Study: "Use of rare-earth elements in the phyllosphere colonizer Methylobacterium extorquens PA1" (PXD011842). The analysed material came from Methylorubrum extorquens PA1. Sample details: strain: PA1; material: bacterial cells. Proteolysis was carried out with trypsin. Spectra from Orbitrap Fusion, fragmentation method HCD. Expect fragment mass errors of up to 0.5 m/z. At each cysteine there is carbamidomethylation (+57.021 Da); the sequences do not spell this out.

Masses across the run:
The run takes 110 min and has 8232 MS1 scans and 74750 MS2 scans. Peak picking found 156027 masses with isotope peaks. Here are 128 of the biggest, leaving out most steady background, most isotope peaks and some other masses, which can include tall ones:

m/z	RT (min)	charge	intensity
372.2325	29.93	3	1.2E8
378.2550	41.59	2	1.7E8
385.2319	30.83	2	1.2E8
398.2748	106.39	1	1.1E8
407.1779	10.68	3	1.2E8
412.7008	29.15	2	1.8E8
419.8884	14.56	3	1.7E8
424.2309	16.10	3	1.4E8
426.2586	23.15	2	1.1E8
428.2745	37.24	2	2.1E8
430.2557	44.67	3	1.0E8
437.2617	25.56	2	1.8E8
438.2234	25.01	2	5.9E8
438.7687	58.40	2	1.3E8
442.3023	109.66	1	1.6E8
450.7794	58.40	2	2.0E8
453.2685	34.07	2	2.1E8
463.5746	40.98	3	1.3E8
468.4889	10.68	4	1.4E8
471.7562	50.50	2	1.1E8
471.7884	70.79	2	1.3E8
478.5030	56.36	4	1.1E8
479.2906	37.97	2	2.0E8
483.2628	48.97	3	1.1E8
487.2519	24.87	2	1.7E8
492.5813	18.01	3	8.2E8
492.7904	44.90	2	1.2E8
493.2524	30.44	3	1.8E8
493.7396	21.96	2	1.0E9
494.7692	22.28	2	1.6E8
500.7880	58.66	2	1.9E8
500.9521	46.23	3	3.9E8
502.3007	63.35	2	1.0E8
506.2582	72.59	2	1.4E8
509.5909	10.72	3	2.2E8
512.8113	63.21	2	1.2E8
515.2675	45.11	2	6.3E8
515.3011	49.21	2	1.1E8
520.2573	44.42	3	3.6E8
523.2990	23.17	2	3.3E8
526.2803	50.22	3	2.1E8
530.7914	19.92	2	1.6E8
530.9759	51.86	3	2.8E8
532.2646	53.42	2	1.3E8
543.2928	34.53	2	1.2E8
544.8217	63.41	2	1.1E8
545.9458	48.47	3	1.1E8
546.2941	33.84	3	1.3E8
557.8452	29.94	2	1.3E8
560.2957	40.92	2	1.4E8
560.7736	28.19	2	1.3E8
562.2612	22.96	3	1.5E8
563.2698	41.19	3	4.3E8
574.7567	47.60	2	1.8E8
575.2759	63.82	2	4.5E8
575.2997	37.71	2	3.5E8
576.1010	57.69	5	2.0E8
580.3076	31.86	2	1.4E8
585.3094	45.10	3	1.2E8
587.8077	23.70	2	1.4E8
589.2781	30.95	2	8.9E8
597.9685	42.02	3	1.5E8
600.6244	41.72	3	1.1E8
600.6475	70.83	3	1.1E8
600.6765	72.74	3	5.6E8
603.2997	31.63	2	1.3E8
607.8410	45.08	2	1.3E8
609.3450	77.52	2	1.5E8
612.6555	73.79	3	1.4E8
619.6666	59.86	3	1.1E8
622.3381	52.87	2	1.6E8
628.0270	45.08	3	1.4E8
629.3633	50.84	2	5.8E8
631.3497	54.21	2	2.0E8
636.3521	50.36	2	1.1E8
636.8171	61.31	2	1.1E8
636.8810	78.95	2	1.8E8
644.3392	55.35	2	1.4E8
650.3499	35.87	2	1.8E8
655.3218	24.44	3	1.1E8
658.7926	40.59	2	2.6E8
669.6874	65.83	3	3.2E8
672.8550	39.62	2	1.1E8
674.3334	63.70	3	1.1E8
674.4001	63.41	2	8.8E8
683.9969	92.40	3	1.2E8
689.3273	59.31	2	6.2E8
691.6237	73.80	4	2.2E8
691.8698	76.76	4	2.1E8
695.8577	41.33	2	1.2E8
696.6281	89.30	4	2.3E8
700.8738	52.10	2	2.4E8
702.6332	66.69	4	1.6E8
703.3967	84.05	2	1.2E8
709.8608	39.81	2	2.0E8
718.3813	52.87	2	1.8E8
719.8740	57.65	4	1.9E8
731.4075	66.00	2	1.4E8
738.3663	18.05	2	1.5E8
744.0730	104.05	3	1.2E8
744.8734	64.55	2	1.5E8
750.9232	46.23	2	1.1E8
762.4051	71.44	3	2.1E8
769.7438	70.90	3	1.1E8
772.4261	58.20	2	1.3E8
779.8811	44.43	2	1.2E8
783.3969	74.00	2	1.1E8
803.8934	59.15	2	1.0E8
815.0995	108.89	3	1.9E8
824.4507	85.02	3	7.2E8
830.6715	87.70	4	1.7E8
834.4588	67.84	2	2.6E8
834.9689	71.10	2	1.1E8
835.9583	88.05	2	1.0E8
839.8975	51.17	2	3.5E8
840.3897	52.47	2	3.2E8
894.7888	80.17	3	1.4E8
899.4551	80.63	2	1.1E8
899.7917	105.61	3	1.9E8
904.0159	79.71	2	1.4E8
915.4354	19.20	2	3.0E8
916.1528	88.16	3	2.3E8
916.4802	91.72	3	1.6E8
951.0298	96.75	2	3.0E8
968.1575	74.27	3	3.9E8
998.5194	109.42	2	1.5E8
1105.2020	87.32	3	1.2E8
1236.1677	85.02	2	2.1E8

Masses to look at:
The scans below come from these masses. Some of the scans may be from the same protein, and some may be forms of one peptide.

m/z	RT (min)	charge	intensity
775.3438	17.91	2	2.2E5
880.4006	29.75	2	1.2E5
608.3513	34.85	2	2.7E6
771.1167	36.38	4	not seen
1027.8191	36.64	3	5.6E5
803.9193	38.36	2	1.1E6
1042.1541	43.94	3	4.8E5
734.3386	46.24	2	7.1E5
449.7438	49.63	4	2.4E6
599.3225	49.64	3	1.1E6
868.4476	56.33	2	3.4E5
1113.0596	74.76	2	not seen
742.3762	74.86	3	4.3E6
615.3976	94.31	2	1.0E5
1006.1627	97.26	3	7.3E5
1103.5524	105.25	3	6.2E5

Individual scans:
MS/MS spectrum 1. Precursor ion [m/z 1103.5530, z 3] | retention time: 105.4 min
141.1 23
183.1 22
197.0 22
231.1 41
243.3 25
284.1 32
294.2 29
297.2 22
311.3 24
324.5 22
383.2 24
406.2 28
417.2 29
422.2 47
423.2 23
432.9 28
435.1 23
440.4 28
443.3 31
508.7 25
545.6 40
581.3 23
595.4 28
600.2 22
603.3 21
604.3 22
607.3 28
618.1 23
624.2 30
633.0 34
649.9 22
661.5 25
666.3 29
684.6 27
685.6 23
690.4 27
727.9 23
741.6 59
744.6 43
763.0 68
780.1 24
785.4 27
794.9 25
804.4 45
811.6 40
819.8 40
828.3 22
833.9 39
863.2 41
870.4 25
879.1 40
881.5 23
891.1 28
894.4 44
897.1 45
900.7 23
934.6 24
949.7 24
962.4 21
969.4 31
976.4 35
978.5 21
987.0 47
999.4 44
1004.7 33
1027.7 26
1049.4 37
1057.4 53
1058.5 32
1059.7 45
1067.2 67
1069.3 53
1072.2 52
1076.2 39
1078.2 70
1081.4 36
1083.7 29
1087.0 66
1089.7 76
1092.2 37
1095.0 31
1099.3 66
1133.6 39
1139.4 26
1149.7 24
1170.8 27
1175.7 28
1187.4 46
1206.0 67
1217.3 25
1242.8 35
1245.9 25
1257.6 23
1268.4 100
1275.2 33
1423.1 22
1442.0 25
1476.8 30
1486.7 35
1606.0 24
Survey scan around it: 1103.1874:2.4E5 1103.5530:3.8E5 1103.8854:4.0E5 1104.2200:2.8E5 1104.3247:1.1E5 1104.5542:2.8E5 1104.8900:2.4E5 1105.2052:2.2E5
Top candidate: unknown

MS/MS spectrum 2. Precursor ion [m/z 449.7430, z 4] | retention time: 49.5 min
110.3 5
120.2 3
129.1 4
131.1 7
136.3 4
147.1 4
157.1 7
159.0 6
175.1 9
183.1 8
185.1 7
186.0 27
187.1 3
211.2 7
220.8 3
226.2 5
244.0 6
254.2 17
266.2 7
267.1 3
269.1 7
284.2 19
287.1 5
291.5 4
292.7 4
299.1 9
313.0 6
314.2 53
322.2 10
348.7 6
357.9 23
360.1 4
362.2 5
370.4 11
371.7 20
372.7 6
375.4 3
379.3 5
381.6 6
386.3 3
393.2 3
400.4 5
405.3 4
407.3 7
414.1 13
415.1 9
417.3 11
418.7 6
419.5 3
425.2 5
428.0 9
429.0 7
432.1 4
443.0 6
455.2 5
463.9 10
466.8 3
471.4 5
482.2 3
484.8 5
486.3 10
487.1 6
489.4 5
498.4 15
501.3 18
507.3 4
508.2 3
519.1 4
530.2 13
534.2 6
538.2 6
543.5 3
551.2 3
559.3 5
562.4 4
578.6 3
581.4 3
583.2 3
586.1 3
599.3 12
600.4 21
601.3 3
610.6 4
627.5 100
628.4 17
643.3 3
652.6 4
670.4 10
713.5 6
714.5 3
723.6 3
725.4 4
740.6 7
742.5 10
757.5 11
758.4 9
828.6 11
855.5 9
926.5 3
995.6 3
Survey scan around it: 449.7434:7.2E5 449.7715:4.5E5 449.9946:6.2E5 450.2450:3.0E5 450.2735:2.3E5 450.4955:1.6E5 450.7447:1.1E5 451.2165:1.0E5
Top candidate: IPYTHSGVLASALAMHK
Posterior probability: 99%
From: D-alanine--D-alanine ligase (ddl, A9VWV8, Methylorubrum extorquens)
Explained peaks:
129.1  y1-H2O
147.1  y1
211.2  b2
266.2  y2-H2O
284.2  y2
314.2  y9+++
484.8  b9++
486.3  y4
581.4  y5-H2O
599.3  y5
670.4  y6
757.5  y7
855.5  b8

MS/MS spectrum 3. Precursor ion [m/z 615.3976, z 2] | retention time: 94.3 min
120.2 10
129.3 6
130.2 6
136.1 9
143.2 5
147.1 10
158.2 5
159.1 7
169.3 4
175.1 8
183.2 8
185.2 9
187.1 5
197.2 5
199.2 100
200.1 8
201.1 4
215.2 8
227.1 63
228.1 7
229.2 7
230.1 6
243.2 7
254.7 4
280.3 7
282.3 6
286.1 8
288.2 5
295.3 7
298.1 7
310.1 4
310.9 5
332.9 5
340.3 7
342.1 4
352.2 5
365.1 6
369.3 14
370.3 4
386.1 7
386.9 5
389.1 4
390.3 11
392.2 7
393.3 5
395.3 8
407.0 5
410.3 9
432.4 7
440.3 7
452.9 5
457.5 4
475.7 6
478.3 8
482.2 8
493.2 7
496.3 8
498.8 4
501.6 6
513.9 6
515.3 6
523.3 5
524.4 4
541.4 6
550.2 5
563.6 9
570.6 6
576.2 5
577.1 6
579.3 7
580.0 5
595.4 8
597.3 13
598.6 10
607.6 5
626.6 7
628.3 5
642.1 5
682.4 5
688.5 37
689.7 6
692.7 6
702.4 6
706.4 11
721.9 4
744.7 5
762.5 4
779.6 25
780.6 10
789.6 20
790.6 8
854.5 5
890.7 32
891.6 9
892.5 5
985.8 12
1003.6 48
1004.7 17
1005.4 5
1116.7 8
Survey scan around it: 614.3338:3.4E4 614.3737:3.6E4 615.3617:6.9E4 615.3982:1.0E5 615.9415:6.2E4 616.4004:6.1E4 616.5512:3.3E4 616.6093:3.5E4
Top candidate: ILLTTPLALFK
Posterior probability: 99%
From: Undecaprenyl-phosphate glucose phosphotransferase (KEC54_10490, A0AAX3WMZ3, Methylorubrum extorquens)
Explained peaks:
120.2  F immonium
147.1  y1
199.2  a2
227.1  b2
340.3  b3
390.3  y3-NH3
395.3  y7++
478.3  y4
688.5  y6
789.6  y7
790.6  y7 isotope
890.7  y8
891.6  y8 isotope
985.8  y9-H2O
1003.6  y9
1004.7  y9 isotope
1116.7  y10

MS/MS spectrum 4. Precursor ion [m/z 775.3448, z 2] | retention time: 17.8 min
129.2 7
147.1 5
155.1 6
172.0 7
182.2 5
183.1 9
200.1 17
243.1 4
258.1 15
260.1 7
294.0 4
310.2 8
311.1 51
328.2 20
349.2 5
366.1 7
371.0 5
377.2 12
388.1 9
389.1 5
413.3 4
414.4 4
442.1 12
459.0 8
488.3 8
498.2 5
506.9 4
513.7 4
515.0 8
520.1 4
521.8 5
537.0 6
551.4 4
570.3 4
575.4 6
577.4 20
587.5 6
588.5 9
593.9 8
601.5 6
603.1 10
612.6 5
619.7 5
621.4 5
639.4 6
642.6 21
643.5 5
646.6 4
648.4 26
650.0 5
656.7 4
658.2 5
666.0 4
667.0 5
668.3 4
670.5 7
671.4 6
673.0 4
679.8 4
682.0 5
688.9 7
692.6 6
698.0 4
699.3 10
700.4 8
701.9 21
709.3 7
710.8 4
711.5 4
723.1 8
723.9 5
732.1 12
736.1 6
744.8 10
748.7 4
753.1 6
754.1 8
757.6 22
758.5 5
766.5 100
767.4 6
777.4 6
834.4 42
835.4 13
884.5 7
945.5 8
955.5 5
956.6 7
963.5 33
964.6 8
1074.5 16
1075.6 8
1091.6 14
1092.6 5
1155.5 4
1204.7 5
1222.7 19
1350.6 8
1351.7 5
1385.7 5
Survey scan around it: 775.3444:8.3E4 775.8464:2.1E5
Top candidate: QAQMQEGEAAETEK
Posterior probability: 99%
From: DUF502 domain-containing protein (TK0001_1291, A0A2N9AKT1, Methylorubrum extorquens)
Explained peaks:
129.2  y1-H2O
147.1  y1
182.2  b2-H2O
183.1  b2-NH3
200.1  b2
258.1  y2-H2O
310.2  b3-H2O
311.1  b3-NH3
328.2  b3
377.2  y3
442.1  b4-NH3
488.3  y4-H2O
570.3  b5-NH3
577.4  y5
648.4  y6
699.3  b6-NH3
766.5  p-H2O++
777.4  y7
834.4  y8
835.4  y8 isotope
945.5  y9-H2O or a9
955.5  b9-H2O
963.5  y9
964.6  y9 isotope
1074.5  y10-NH3
1075.6  y10-NH3 isotope
1091.6  y10
1092.6  y10 isotope
1155.5  b11-H2O
1222.7  y11
1350.6  y12
1351.7  y12 isotope
1385.7  b13-H2O

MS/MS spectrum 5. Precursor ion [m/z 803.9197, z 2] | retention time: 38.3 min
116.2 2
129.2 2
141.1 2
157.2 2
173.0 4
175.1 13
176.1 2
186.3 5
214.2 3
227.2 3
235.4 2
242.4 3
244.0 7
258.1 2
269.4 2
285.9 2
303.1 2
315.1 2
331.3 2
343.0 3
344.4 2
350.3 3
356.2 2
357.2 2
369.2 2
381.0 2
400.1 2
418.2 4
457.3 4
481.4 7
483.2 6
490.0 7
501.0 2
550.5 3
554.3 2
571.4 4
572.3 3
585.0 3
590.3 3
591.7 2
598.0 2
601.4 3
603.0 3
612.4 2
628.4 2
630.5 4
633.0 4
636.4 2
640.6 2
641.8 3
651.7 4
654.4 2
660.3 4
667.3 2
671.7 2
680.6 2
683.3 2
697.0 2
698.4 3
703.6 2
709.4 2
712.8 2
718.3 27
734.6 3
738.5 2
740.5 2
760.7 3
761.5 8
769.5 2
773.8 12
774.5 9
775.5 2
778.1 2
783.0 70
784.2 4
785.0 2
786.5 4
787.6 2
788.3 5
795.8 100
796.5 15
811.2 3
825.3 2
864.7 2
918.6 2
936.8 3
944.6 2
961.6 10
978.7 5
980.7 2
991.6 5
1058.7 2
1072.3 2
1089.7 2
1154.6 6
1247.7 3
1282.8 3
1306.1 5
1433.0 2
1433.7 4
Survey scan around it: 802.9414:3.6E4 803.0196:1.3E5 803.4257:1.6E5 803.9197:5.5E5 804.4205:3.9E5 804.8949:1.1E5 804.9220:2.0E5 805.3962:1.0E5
Top candidate: [Carbamyl]-EAVGTQPPGRPLGER
Posterior probability: 90%
From: Uncharacterized protein (BK022_25330, A0A1S1P0F8, Methylorubrum extorquens)
Explained peaks:
173.0  b1
175.1  y1
244.0  b2
457.3  y4-NH3
483.2  b5-H2O
571.4  y5
601.4  a6
718.3  y14++
795.8  p-NH3++
961.6  y9-NH3
978.7  y9
1247.7  y12-NH3

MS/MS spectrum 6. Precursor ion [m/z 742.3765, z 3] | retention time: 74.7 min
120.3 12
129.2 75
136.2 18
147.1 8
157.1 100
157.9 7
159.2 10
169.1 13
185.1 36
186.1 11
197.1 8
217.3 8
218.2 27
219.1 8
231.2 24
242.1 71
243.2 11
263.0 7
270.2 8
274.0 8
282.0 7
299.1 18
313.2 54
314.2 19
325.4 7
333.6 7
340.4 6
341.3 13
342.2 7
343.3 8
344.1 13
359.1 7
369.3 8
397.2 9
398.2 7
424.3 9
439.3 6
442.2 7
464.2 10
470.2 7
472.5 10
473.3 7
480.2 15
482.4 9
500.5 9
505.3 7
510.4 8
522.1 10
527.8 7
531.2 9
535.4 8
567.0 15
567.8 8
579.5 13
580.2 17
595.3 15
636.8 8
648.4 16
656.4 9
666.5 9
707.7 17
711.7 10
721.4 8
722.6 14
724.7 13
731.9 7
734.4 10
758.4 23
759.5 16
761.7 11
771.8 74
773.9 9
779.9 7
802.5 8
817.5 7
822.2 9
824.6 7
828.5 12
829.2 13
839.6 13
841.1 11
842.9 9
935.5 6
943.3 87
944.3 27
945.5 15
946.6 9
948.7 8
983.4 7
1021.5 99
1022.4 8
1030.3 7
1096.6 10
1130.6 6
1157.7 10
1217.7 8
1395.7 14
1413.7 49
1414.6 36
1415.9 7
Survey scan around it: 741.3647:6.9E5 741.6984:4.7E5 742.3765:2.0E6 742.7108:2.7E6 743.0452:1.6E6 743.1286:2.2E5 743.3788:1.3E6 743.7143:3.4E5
Top candidate: ALGVTEIKPVSGEWYDFDAK
Posterior probability: 99%
From: D-alanine--D-alanine ligase (ddl, A9VWV8, Methylorubrum extorquens)
Explained peaks:
136.2  Y immonium
147.1  y1
157.1  a2
159.2  W immonium
185.1  b2
218.2  y2
242.1  b3
313.2  a4
341.3  b4
424.3  b5-H2O
442.2  b5
480.2  y4
505.3  b10++
595.3  y5
666.5  b7-H2O
707.7  y12++
734.4  b14++
758.4  y6
771.8  y13++
943.3  y16++
983.4  y17-H2O++
1130.6  y9
1413.7  y12
1414.6  y12 isotope

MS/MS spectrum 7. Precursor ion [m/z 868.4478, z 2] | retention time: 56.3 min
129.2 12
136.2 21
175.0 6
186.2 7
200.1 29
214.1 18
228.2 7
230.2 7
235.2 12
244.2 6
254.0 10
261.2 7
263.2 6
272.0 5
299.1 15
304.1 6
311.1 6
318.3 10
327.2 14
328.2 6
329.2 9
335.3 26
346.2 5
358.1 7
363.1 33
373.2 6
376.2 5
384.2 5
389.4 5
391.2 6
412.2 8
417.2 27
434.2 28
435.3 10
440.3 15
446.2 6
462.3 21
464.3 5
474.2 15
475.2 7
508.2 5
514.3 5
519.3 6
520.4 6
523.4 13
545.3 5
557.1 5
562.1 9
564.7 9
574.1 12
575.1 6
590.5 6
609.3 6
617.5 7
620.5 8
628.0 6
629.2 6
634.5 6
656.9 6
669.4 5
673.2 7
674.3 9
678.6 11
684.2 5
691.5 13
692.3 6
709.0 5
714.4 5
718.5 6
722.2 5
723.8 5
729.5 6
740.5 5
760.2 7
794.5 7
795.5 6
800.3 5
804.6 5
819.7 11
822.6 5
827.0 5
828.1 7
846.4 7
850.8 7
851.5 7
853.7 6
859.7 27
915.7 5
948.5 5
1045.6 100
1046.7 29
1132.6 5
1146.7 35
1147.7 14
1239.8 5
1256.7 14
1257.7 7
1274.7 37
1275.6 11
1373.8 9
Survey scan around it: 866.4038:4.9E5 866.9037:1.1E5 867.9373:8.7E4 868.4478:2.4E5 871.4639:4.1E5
Top candidate: GAAYVQTPETTSLIER
Posterior probability: 99%
From: Carbon-nitrogen hydrolase family protein (KEC54_18065, A0AAX3WA97, Methylorubrum extorquens)
Explained peaks:
129.2  b2
136.2  Y immonium
200.1  b3
304.1  y2
335.3  a4
363.1  b4
417.2  y3
434.2  a5
462.3  b5
523.4  y9++
574.1  y10++
590.5  b6
617.5  y5
674.3  b7-NH3
678.6  y12-H2O++
691.5  b7
692.3  b7 isotope
718.5  y6
819.7  y7
859.7  p-H2O++
948.5  y8
1045.6  y9
1046.7  y9 isotope
1146.7  y10
1147.7  y10 isotope
1256.7  y11-H2O
1274.7  y11
1275.6  y11 isotope
1373.8  y12

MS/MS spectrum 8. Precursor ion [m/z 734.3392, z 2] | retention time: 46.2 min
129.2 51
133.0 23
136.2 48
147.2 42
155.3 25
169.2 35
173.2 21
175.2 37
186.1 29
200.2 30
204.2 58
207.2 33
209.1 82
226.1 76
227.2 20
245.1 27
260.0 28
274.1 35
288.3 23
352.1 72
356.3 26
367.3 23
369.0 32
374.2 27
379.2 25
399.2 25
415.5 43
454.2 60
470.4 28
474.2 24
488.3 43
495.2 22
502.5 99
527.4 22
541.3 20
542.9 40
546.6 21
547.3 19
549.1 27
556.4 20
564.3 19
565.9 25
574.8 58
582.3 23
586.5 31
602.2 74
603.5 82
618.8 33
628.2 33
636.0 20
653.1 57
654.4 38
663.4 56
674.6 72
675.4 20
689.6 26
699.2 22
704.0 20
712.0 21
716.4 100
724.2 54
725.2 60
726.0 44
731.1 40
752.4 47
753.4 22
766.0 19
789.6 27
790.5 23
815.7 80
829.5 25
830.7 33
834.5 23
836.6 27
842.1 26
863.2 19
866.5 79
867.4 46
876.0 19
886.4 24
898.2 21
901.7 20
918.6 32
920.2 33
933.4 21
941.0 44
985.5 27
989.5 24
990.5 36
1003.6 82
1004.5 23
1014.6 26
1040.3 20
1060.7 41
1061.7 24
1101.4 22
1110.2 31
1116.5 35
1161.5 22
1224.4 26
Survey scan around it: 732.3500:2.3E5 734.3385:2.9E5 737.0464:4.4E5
Top candidate: GDDRSSTDVAGYPK
Posterior probability: 55%
From: Undecaprenyl-phosphate glucose phosphotransferase (KEC54_10490, A0AAX3WMZ3, Methylorubrum extorquens), if the peptide is right
Explained peaks:
129.2  y1-H2O
136.2  Y immonium
147.2  y1
173.2  b2
226.1  y2-H2O
260.0  a3
288.3  b3
725.2  p-H2O++
933.4  b9
1224.4  b12

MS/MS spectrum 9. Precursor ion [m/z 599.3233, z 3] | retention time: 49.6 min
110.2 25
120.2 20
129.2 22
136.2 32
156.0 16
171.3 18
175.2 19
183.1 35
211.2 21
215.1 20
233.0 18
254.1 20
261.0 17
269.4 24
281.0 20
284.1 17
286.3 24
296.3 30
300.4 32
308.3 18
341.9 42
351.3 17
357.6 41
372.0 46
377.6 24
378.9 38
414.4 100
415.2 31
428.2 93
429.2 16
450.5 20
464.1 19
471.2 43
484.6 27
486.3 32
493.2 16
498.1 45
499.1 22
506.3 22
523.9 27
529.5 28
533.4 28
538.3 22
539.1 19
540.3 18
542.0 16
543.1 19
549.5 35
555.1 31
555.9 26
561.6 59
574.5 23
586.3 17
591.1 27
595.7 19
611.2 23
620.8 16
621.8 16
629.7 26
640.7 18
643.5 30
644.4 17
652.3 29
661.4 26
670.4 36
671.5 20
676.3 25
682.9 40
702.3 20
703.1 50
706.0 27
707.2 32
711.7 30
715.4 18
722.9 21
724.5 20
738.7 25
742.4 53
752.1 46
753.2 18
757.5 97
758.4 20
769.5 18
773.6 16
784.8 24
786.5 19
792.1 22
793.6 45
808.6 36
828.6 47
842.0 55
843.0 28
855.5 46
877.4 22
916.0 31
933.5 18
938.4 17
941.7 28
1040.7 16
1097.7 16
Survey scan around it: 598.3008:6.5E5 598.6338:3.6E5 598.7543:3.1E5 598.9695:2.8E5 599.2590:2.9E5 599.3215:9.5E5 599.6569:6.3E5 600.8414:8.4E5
Same neutral mass as scan 2, in a different charge state and at about the same time. Shared peaks include scan 2's b2, b8, y2, y4, y6 and y7.
Top candidate: IPYTHSGVLASALAMHK
Posterior probability: 99%
From: D-alanine--D-alanine ligase (ddl, A9VWV8, Methylorubrum extorquens)
Explained peaks:
110.2  H immonium
129.2  y1-H2O
136.2  Y immonium
183.1  a2
211.2  b2
284.1  y2
300.4  y5++
378.9  b7++
428.2  b8++
471.2  y9++
486.3  y4
549.5  y11++
661.4  y13++
670.4  y6
671.5  y6 isotope
757.5  y7
758.4  y7 isotope
793.6  y15++
828.6  y8
842.0  y16++
855.5  b8
1040.7  y10
1097.7  y11

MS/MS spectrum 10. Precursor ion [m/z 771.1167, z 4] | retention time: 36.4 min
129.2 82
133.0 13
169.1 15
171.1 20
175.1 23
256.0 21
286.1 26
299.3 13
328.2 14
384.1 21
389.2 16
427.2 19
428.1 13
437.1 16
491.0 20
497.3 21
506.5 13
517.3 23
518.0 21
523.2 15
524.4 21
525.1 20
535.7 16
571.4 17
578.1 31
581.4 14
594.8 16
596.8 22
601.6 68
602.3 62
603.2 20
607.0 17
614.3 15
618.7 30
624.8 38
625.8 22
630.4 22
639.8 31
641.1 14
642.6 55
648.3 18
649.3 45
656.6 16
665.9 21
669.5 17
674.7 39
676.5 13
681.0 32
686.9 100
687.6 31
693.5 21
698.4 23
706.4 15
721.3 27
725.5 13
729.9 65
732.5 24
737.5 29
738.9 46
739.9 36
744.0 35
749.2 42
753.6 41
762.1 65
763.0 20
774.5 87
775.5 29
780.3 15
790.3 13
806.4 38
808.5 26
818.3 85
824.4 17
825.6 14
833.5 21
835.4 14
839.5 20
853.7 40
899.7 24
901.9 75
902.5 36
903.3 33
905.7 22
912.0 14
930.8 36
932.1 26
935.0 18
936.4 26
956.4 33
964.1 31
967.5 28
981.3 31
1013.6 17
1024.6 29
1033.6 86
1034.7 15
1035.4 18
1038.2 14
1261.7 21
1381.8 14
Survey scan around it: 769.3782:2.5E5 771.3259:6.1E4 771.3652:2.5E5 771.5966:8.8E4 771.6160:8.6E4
Top candidate: SKPEAEPDLGPTGPASAEGEKPGPQSGGYDR
Posterior probability: 98%
From: Uncharacterized protein (BK022_25330, A0A1S1P0F8, Methylorubrum extorquens)
Explained peaks:
175.1  y1
581.4  y11++
686.9  y21+++
721.3  b7-H2O
738.9  y14++
774.5  y15++
818.3  y16++
853.7  y17++
901.9  y18++
930.8  y19++
936.4  y9
956.4  y29+++
967.5  b9
981.3  y20++
1024.6  b10
1033.6  y10
1034.7  y10 isotope
1261.7  b13-H2O

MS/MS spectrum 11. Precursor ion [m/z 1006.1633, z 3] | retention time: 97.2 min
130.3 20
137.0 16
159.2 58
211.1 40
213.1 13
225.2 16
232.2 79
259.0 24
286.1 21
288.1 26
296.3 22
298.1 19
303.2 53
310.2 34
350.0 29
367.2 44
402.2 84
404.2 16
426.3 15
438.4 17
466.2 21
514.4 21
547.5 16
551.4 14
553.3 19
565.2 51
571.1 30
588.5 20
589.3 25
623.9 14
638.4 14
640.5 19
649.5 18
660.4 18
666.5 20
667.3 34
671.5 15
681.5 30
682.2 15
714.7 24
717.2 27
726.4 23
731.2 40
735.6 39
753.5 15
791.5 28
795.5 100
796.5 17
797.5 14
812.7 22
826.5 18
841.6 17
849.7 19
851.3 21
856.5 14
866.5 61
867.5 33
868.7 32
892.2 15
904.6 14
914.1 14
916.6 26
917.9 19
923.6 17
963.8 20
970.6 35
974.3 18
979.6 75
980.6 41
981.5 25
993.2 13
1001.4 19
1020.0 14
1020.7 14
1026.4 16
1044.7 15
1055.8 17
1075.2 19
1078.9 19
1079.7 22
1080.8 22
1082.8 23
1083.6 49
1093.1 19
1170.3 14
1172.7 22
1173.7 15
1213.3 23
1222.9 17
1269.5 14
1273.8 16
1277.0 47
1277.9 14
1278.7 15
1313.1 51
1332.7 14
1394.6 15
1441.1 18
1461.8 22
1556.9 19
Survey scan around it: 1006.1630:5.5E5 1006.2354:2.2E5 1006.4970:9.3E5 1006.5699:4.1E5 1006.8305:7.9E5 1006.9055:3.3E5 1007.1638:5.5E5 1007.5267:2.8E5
Top candidate: SHPPQILASDEWVYGEEVLAETYVAGR
Posterior probability: 99%
From: D-alanine--D-alanine ligase (ddl, A9VWV8, Methylorubrum extorquens)
Explained peaks:
159.2  W immonium
225.2  b2
232.2  y2
303.2  y3
402.2  y4
565.2  y5
588.5  b11++
660.4  b6
666.5  y6
681.5  b12++
731.2  b13++
795.5  y7
796.5  y7 isotope
812.7  b14++
866.5  y8
867.5  y8 isotope
979.6  y9
980.6  y9 isotope
1556.9  y14

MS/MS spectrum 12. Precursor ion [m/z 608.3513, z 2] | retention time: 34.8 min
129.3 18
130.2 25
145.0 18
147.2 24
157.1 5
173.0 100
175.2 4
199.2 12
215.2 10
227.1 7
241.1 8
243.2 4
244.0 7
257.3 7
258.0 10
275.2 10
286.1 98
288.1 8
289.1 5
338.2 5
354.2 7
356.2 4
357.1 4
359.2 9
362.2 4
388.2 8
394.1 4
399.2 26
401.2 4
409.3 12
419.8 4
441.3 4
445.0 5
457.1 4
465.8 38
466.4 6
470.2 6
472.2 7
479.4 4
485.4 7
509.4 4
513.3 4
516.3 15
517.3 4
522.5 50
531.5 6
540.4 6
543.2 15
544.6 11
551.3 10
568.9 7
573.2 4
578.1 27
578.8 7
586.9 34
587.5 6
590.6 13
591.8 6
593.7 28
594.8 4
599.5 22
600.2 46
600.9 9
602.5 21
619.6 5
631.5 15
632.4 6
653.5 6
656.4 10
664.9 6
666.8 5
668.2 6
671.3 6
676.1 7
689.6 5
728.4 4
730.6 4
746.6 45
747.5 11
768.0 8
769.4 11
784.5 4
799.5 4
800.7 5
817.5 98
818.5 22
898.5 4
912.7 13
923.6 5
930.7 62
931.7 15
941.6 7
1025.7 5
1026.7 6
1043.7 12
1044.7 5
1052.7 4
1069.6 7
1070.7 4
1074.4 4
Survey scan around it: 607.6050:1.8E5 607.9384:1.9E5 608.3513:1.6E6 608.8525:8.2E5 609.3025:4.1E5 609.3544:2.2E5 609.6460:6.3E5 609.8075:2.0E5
Top candidate: GADLTIEQIKK
Posterior probability: 40%
Could also be: GADLITEQIKK - 15%
From: Co-chaperone DjlA N-terminal domain-containing protein (KEC54_19585, A0AAX3WF57, Methylorubrum extorquens), if the peptide is right
Explained peaks for the leading candidate:
129.3  b2 or y1-H2O
130.2  y1-NH3
147.2  y1
244.0  b3
257.3  y2-H2O
275.2  y2
388.2  y3
516.3  y4
517.3  y4 isotope
544.6  y9++
599.5  p-H2O++
923.6  b9-H2O
941.6  b9
1052.7  b10-NH3

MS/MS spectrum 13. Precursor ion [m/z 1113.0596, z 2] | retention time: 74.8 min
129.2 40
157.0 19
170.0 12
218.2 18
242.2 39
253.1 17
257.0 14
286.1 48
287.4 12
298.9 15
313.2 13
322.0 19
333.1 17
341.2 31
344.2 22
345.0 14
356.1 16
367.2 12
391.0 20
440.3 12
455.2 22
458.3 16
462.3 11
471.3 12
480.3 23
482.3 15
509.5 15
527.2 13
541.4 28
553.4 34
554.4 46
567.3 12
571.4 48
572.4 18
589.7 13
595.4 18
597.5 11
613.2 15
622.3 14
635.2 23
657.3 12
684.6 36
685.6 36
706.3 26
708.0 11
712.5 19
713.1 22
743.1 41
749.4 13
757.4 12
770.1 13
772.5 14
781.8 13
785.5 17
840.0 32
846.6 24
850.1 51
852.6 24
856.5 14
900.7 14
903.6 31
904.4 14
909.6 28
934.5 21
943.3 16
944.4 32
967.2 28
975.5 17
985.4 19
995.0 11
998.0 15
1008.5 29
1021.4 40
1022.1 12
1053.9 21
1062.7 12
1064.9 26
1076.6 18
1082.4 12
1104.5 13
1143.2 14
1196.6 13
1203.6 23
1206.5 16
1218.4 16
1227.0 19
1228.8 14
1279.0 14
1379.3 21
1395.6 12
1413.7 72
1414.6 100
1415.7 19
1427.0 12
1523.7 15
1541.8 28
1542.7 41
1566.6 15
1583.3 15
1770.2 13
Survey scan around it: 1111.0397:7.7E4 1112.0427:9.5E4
Same neutral mass as scan 6, at another charge and at about the same time. Shared peaks include that scan's b3, b4, y2, y4, y5 and y12.
Top candidate: ALGVTEIKPVSGEWYDFDAK
Posterior probability: 99%
From: D-alanine--D-alanine ligase (ddl, A9VWV8, Methylorubrum extorquens)
Explained peaks:
129.2  y1-H2O
218.2  y2
242.2  b3
313.2  a4
333.1  y3
341.2  b4
462.3  y4-H2O
480.3  y4
553.4  b6-H2O
571.4  b6
572.4  b6 isotope
595.4  y5
684.6  b7
909.6  b9
944.4  y7
1021.4  y18++
1413.7  y12
1541.8  y13

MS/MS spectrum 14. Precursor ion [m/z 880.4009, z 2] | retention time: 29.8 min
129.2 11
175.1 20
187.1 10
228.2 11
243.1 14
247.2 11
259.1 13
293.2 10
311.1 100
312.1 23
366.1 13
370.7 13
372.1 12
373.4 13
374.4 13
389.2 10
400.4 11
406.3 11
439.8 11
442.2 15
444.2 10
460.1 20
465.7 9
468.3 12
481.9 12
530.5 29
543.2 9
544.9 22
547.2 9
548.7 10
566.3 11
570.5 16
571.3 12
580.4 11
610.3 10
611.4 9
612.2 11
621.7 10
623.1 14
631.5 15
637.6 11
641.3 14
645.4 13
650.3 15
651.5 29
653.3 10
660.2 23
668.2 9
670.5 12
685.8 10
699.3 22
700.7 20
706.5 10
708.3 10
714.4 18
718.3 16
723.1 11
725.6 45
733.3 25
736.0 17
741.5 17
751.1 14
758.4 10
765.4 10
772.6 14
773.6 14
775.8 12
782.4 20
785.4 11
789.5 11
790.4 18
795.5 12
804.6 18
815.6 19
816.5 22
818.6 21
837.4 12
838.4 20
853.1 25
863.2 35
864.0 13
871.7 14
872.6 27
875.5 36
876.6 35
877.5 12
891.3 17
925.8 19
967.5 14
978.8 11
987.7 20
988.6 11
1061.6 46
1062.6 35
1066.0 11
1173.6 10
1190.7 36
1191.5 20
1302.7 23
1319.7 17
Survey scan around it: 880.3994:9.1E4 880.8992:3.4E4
Top candidate: [Gln->pyro-Glu]-QAQMQEGEAAETEKAR
Posterior probability: 99%
From: DUF502 domain-containing protein (TK0001_1291, A0A2N9AKT1, Methylorubrum extorquens)
Explained peaks:
175.1  y1
228.2  y2-H2O
293.2  b3-H2O
311.1  b3
374.4  y3
442.2  b4
699.3  b6
725.6  y13++
733.3  y6
804.6  y7
871.7  p-H2O++
875.5  y8
1061.6  y10
1062.6  y10 isotope
1190.7  y11
1191.5  y11 isotope

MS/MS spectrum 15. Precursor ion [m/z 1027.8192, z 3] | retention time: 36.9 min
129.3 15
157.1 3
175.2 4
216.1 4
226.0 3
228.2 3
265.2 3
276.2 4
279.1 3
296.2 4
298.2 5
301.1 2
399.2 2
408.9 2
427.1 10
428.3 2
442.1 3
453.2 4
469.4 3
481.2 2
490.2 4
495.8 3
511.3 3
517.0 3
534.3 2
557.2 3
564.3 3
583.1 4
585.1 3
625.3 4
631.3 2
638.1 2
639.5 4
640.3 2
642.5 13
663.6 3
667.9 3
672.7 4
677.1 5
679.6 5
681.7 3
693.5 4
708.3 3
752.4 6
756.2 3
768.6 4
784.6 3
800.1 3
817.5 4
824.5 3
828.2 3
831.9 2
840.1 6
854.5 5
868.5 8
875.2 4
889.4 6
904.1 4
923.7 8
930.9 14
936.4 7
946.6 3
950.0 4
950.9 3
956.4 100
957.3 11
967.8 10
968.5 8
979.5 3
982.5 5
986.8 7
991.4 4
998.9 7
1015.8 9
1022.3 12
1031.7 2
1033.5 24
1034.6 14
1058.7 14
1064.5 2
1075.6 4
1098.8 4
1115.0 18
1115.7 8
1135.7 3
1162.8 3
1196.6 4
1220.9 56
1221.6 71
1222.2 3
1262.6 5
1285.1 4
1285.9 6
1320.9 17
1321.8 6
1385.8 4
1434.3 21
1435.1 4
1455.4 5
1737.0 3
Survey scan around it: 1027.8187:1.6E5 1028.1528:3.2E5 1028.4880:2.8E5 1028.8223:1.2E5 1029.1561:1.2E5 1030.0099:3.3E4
Same neutral mass as scan 10, at another charge. Shared peaks include scan 10's b9, y1, y9, y10, y19++ and y29+++.
Top candidate: SKPEAEPDLGPTGPASAEGEKPGPQSGGYDR
Posterior probability: 90%
From: Uncharacterized protein (BK022_25330, A0A1S1P0F8, Methylorubrum extorquens)
Explained peaks:
175.2  y1
216.1  b2
296.2  b3-NH3
453.2  y3
642.5  b6
854.5  b8
930.9  y19++
936.4  y9
956.4  y29+++
967.8  b9
1033.5  y10
1034.6  y10 isotope
1115.0  y23++
1220.9  y25++
1320.9  y27++

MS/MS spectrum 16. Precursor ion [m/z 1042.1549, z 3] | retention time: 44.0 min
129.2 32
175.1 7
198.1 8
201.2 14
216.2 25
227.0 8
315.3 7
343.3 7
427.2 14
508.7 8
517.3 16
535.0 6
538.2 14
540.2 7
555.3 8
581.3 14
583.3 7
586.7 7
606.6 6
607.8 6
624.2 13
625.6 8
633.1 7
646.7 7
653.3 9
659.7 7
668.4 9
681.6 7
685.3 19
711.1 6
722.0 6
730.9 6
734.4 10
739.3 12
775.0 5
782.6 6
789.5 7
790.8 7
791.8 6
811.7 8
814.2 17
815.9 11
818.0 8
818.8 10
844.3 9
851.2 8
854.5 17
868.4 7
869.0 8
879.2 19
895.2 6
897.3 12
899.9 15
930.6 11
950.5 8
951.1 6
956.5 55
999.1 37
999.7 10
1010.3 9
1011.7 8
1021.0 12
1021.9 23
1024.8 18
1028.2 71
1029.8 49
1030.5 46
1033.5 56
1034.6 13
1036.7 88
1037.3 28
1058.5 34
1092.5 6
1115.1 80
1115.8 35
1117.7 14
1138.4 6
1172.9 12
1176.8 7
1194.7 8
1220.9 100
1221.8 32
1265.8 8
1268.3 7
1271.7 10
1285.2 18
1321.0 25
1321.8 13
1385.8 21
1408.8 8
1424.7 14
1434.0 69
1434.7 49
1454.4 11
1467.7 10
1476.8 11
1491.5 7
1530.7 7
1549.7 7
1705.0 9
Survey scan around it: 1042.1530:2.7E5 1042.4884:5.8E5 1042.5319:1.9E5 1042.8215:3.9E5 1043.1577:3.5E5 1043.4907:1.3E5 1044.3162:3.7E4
Top candidate: SK[Carbamyl]PEAEPDLGPTGPASAEGEKPGPQSGGYDR
Posterior probability: 35%
Could also be: [Carbamyl]-SKPEAEPDLGPTGPASAEGEKPGPQSGGYDR - 10%
From: Uncharacterized protein (BK022_25330, A0A1S1P0F8, Methylorubrum extorquens), if the peptide is right
Explained peaks for the leading candidate:
175.1  y1
227.0  y3++
343.3  b6++
517.3  y10++
538.2  b5-H2O
581.3  y11++
668.4  b6-NH3
685.3  b6
789.5  b16++
814.2  y25+++
815.9  b17-H2O++
818.0  y16++
879.2  y8
897.3  b8
930.6  y19++
956.5  y29+++
1010.3  b9
1029.8  y21++
1033.5  y10
1034.6  y10 isotope
1220.9  y25++
1265.8  b12
1285.2  y26++
1321.0  y27++
1424.7  y29-H2O++
1434.0  y29++
1476.8  y14
1530.7  y15-NH3

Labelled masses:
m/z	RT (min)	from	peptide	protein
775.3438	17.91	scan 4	QAQMQEGEAAETEK	DUF502 domain-containing protein (A0A2N9AKT1)
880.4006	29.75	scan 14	[Gln->pyro-Glu]-QAQMQEGEAAETEKAR	DUF502 domain-containing protein (A0A2N9AKT1)
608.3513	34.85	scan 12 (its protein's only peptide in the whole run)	GADLTIEQIKK (only a guess)	Co-chaperone DjlA N-terminal domain-containing protein (A0AAX3WF57), if the peptide is right (rests on one peptide)
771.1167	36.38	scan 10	SKPEAEPDLGPTGPASAEGEKPGPQSGGYDR	Uncharacterized protein (A0A1S1P0F8)
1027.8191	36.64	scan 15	SKPEAEPDLGPTGPASAEGEKPGPQSGGYDR	Uncharacterized protein (A0A1S1P0F8)
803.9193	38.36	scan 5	[Carbamyl]-EAVGTQPPGRPLGER	Uncharacterized protein (A0A1S1P0F8)
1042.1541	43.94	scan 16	SK[Carbamyl]PEAEPDLGPTGPASAEGEKPGPQSGGYDR (only a guess)	Uncharacterized protein (A0A1S1P0F8), if the peptide is right
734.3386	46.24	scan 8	GDDRSSTDVAGYPK (uncertain)	Undecaprenyl-phosphate glucose phosphotransferase (A0AAX3WMZ3), if the peptide is right
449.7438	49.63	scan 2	IPYTHSGVLASALAMHK	ddl
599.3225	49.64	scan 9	IPYTHSGVLASALAMHK	ddl
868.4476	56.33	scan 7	GAAYVQTPETTSLIER	Carbon-nitrogen hydrolase family protein (A0AAX3WA97)
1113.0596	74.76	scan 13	ALGVTEIKPVSGEWYDFDAK	ddl
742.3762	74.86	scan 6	ALGVTEIKPVSGEWYDFDAK	ddl
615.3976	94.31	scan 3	ILLTTPLALFK	Undecaprenyl-phosphate glucose phosphotransferase (A0AAX3WMZ3)
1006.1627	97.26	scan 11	SHPPQILASDEWVYGEEVLAETYVAGR	ddl
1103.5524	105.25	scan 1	unknown	-

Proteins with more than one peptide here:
- Scans 2, 6, 9, 11 and 13: 3 peptides of D-alanine--D-alanine ligase (ddl, A9VWV8, Methylorubrum extorquens). These scans cover residues 81-97, 153-179 and 190-209 of its 307 residues.
- Scans 4 and 14: 2 peptides of DUF502 domain-containing protein (TK0001_1291, A0A2N9AKT1, Methylorubrum extorquens). These scans cover residues 258-273 of its 281 residues.
- Scans 5, 10 and 15: 2 peptides of Uncharacterized protein (BK022_25330, A0A1S1P0F8, Methylorubrum extorquens). These scans cover residues 9-54 of its 71 residues. Scan 16 may belong here too.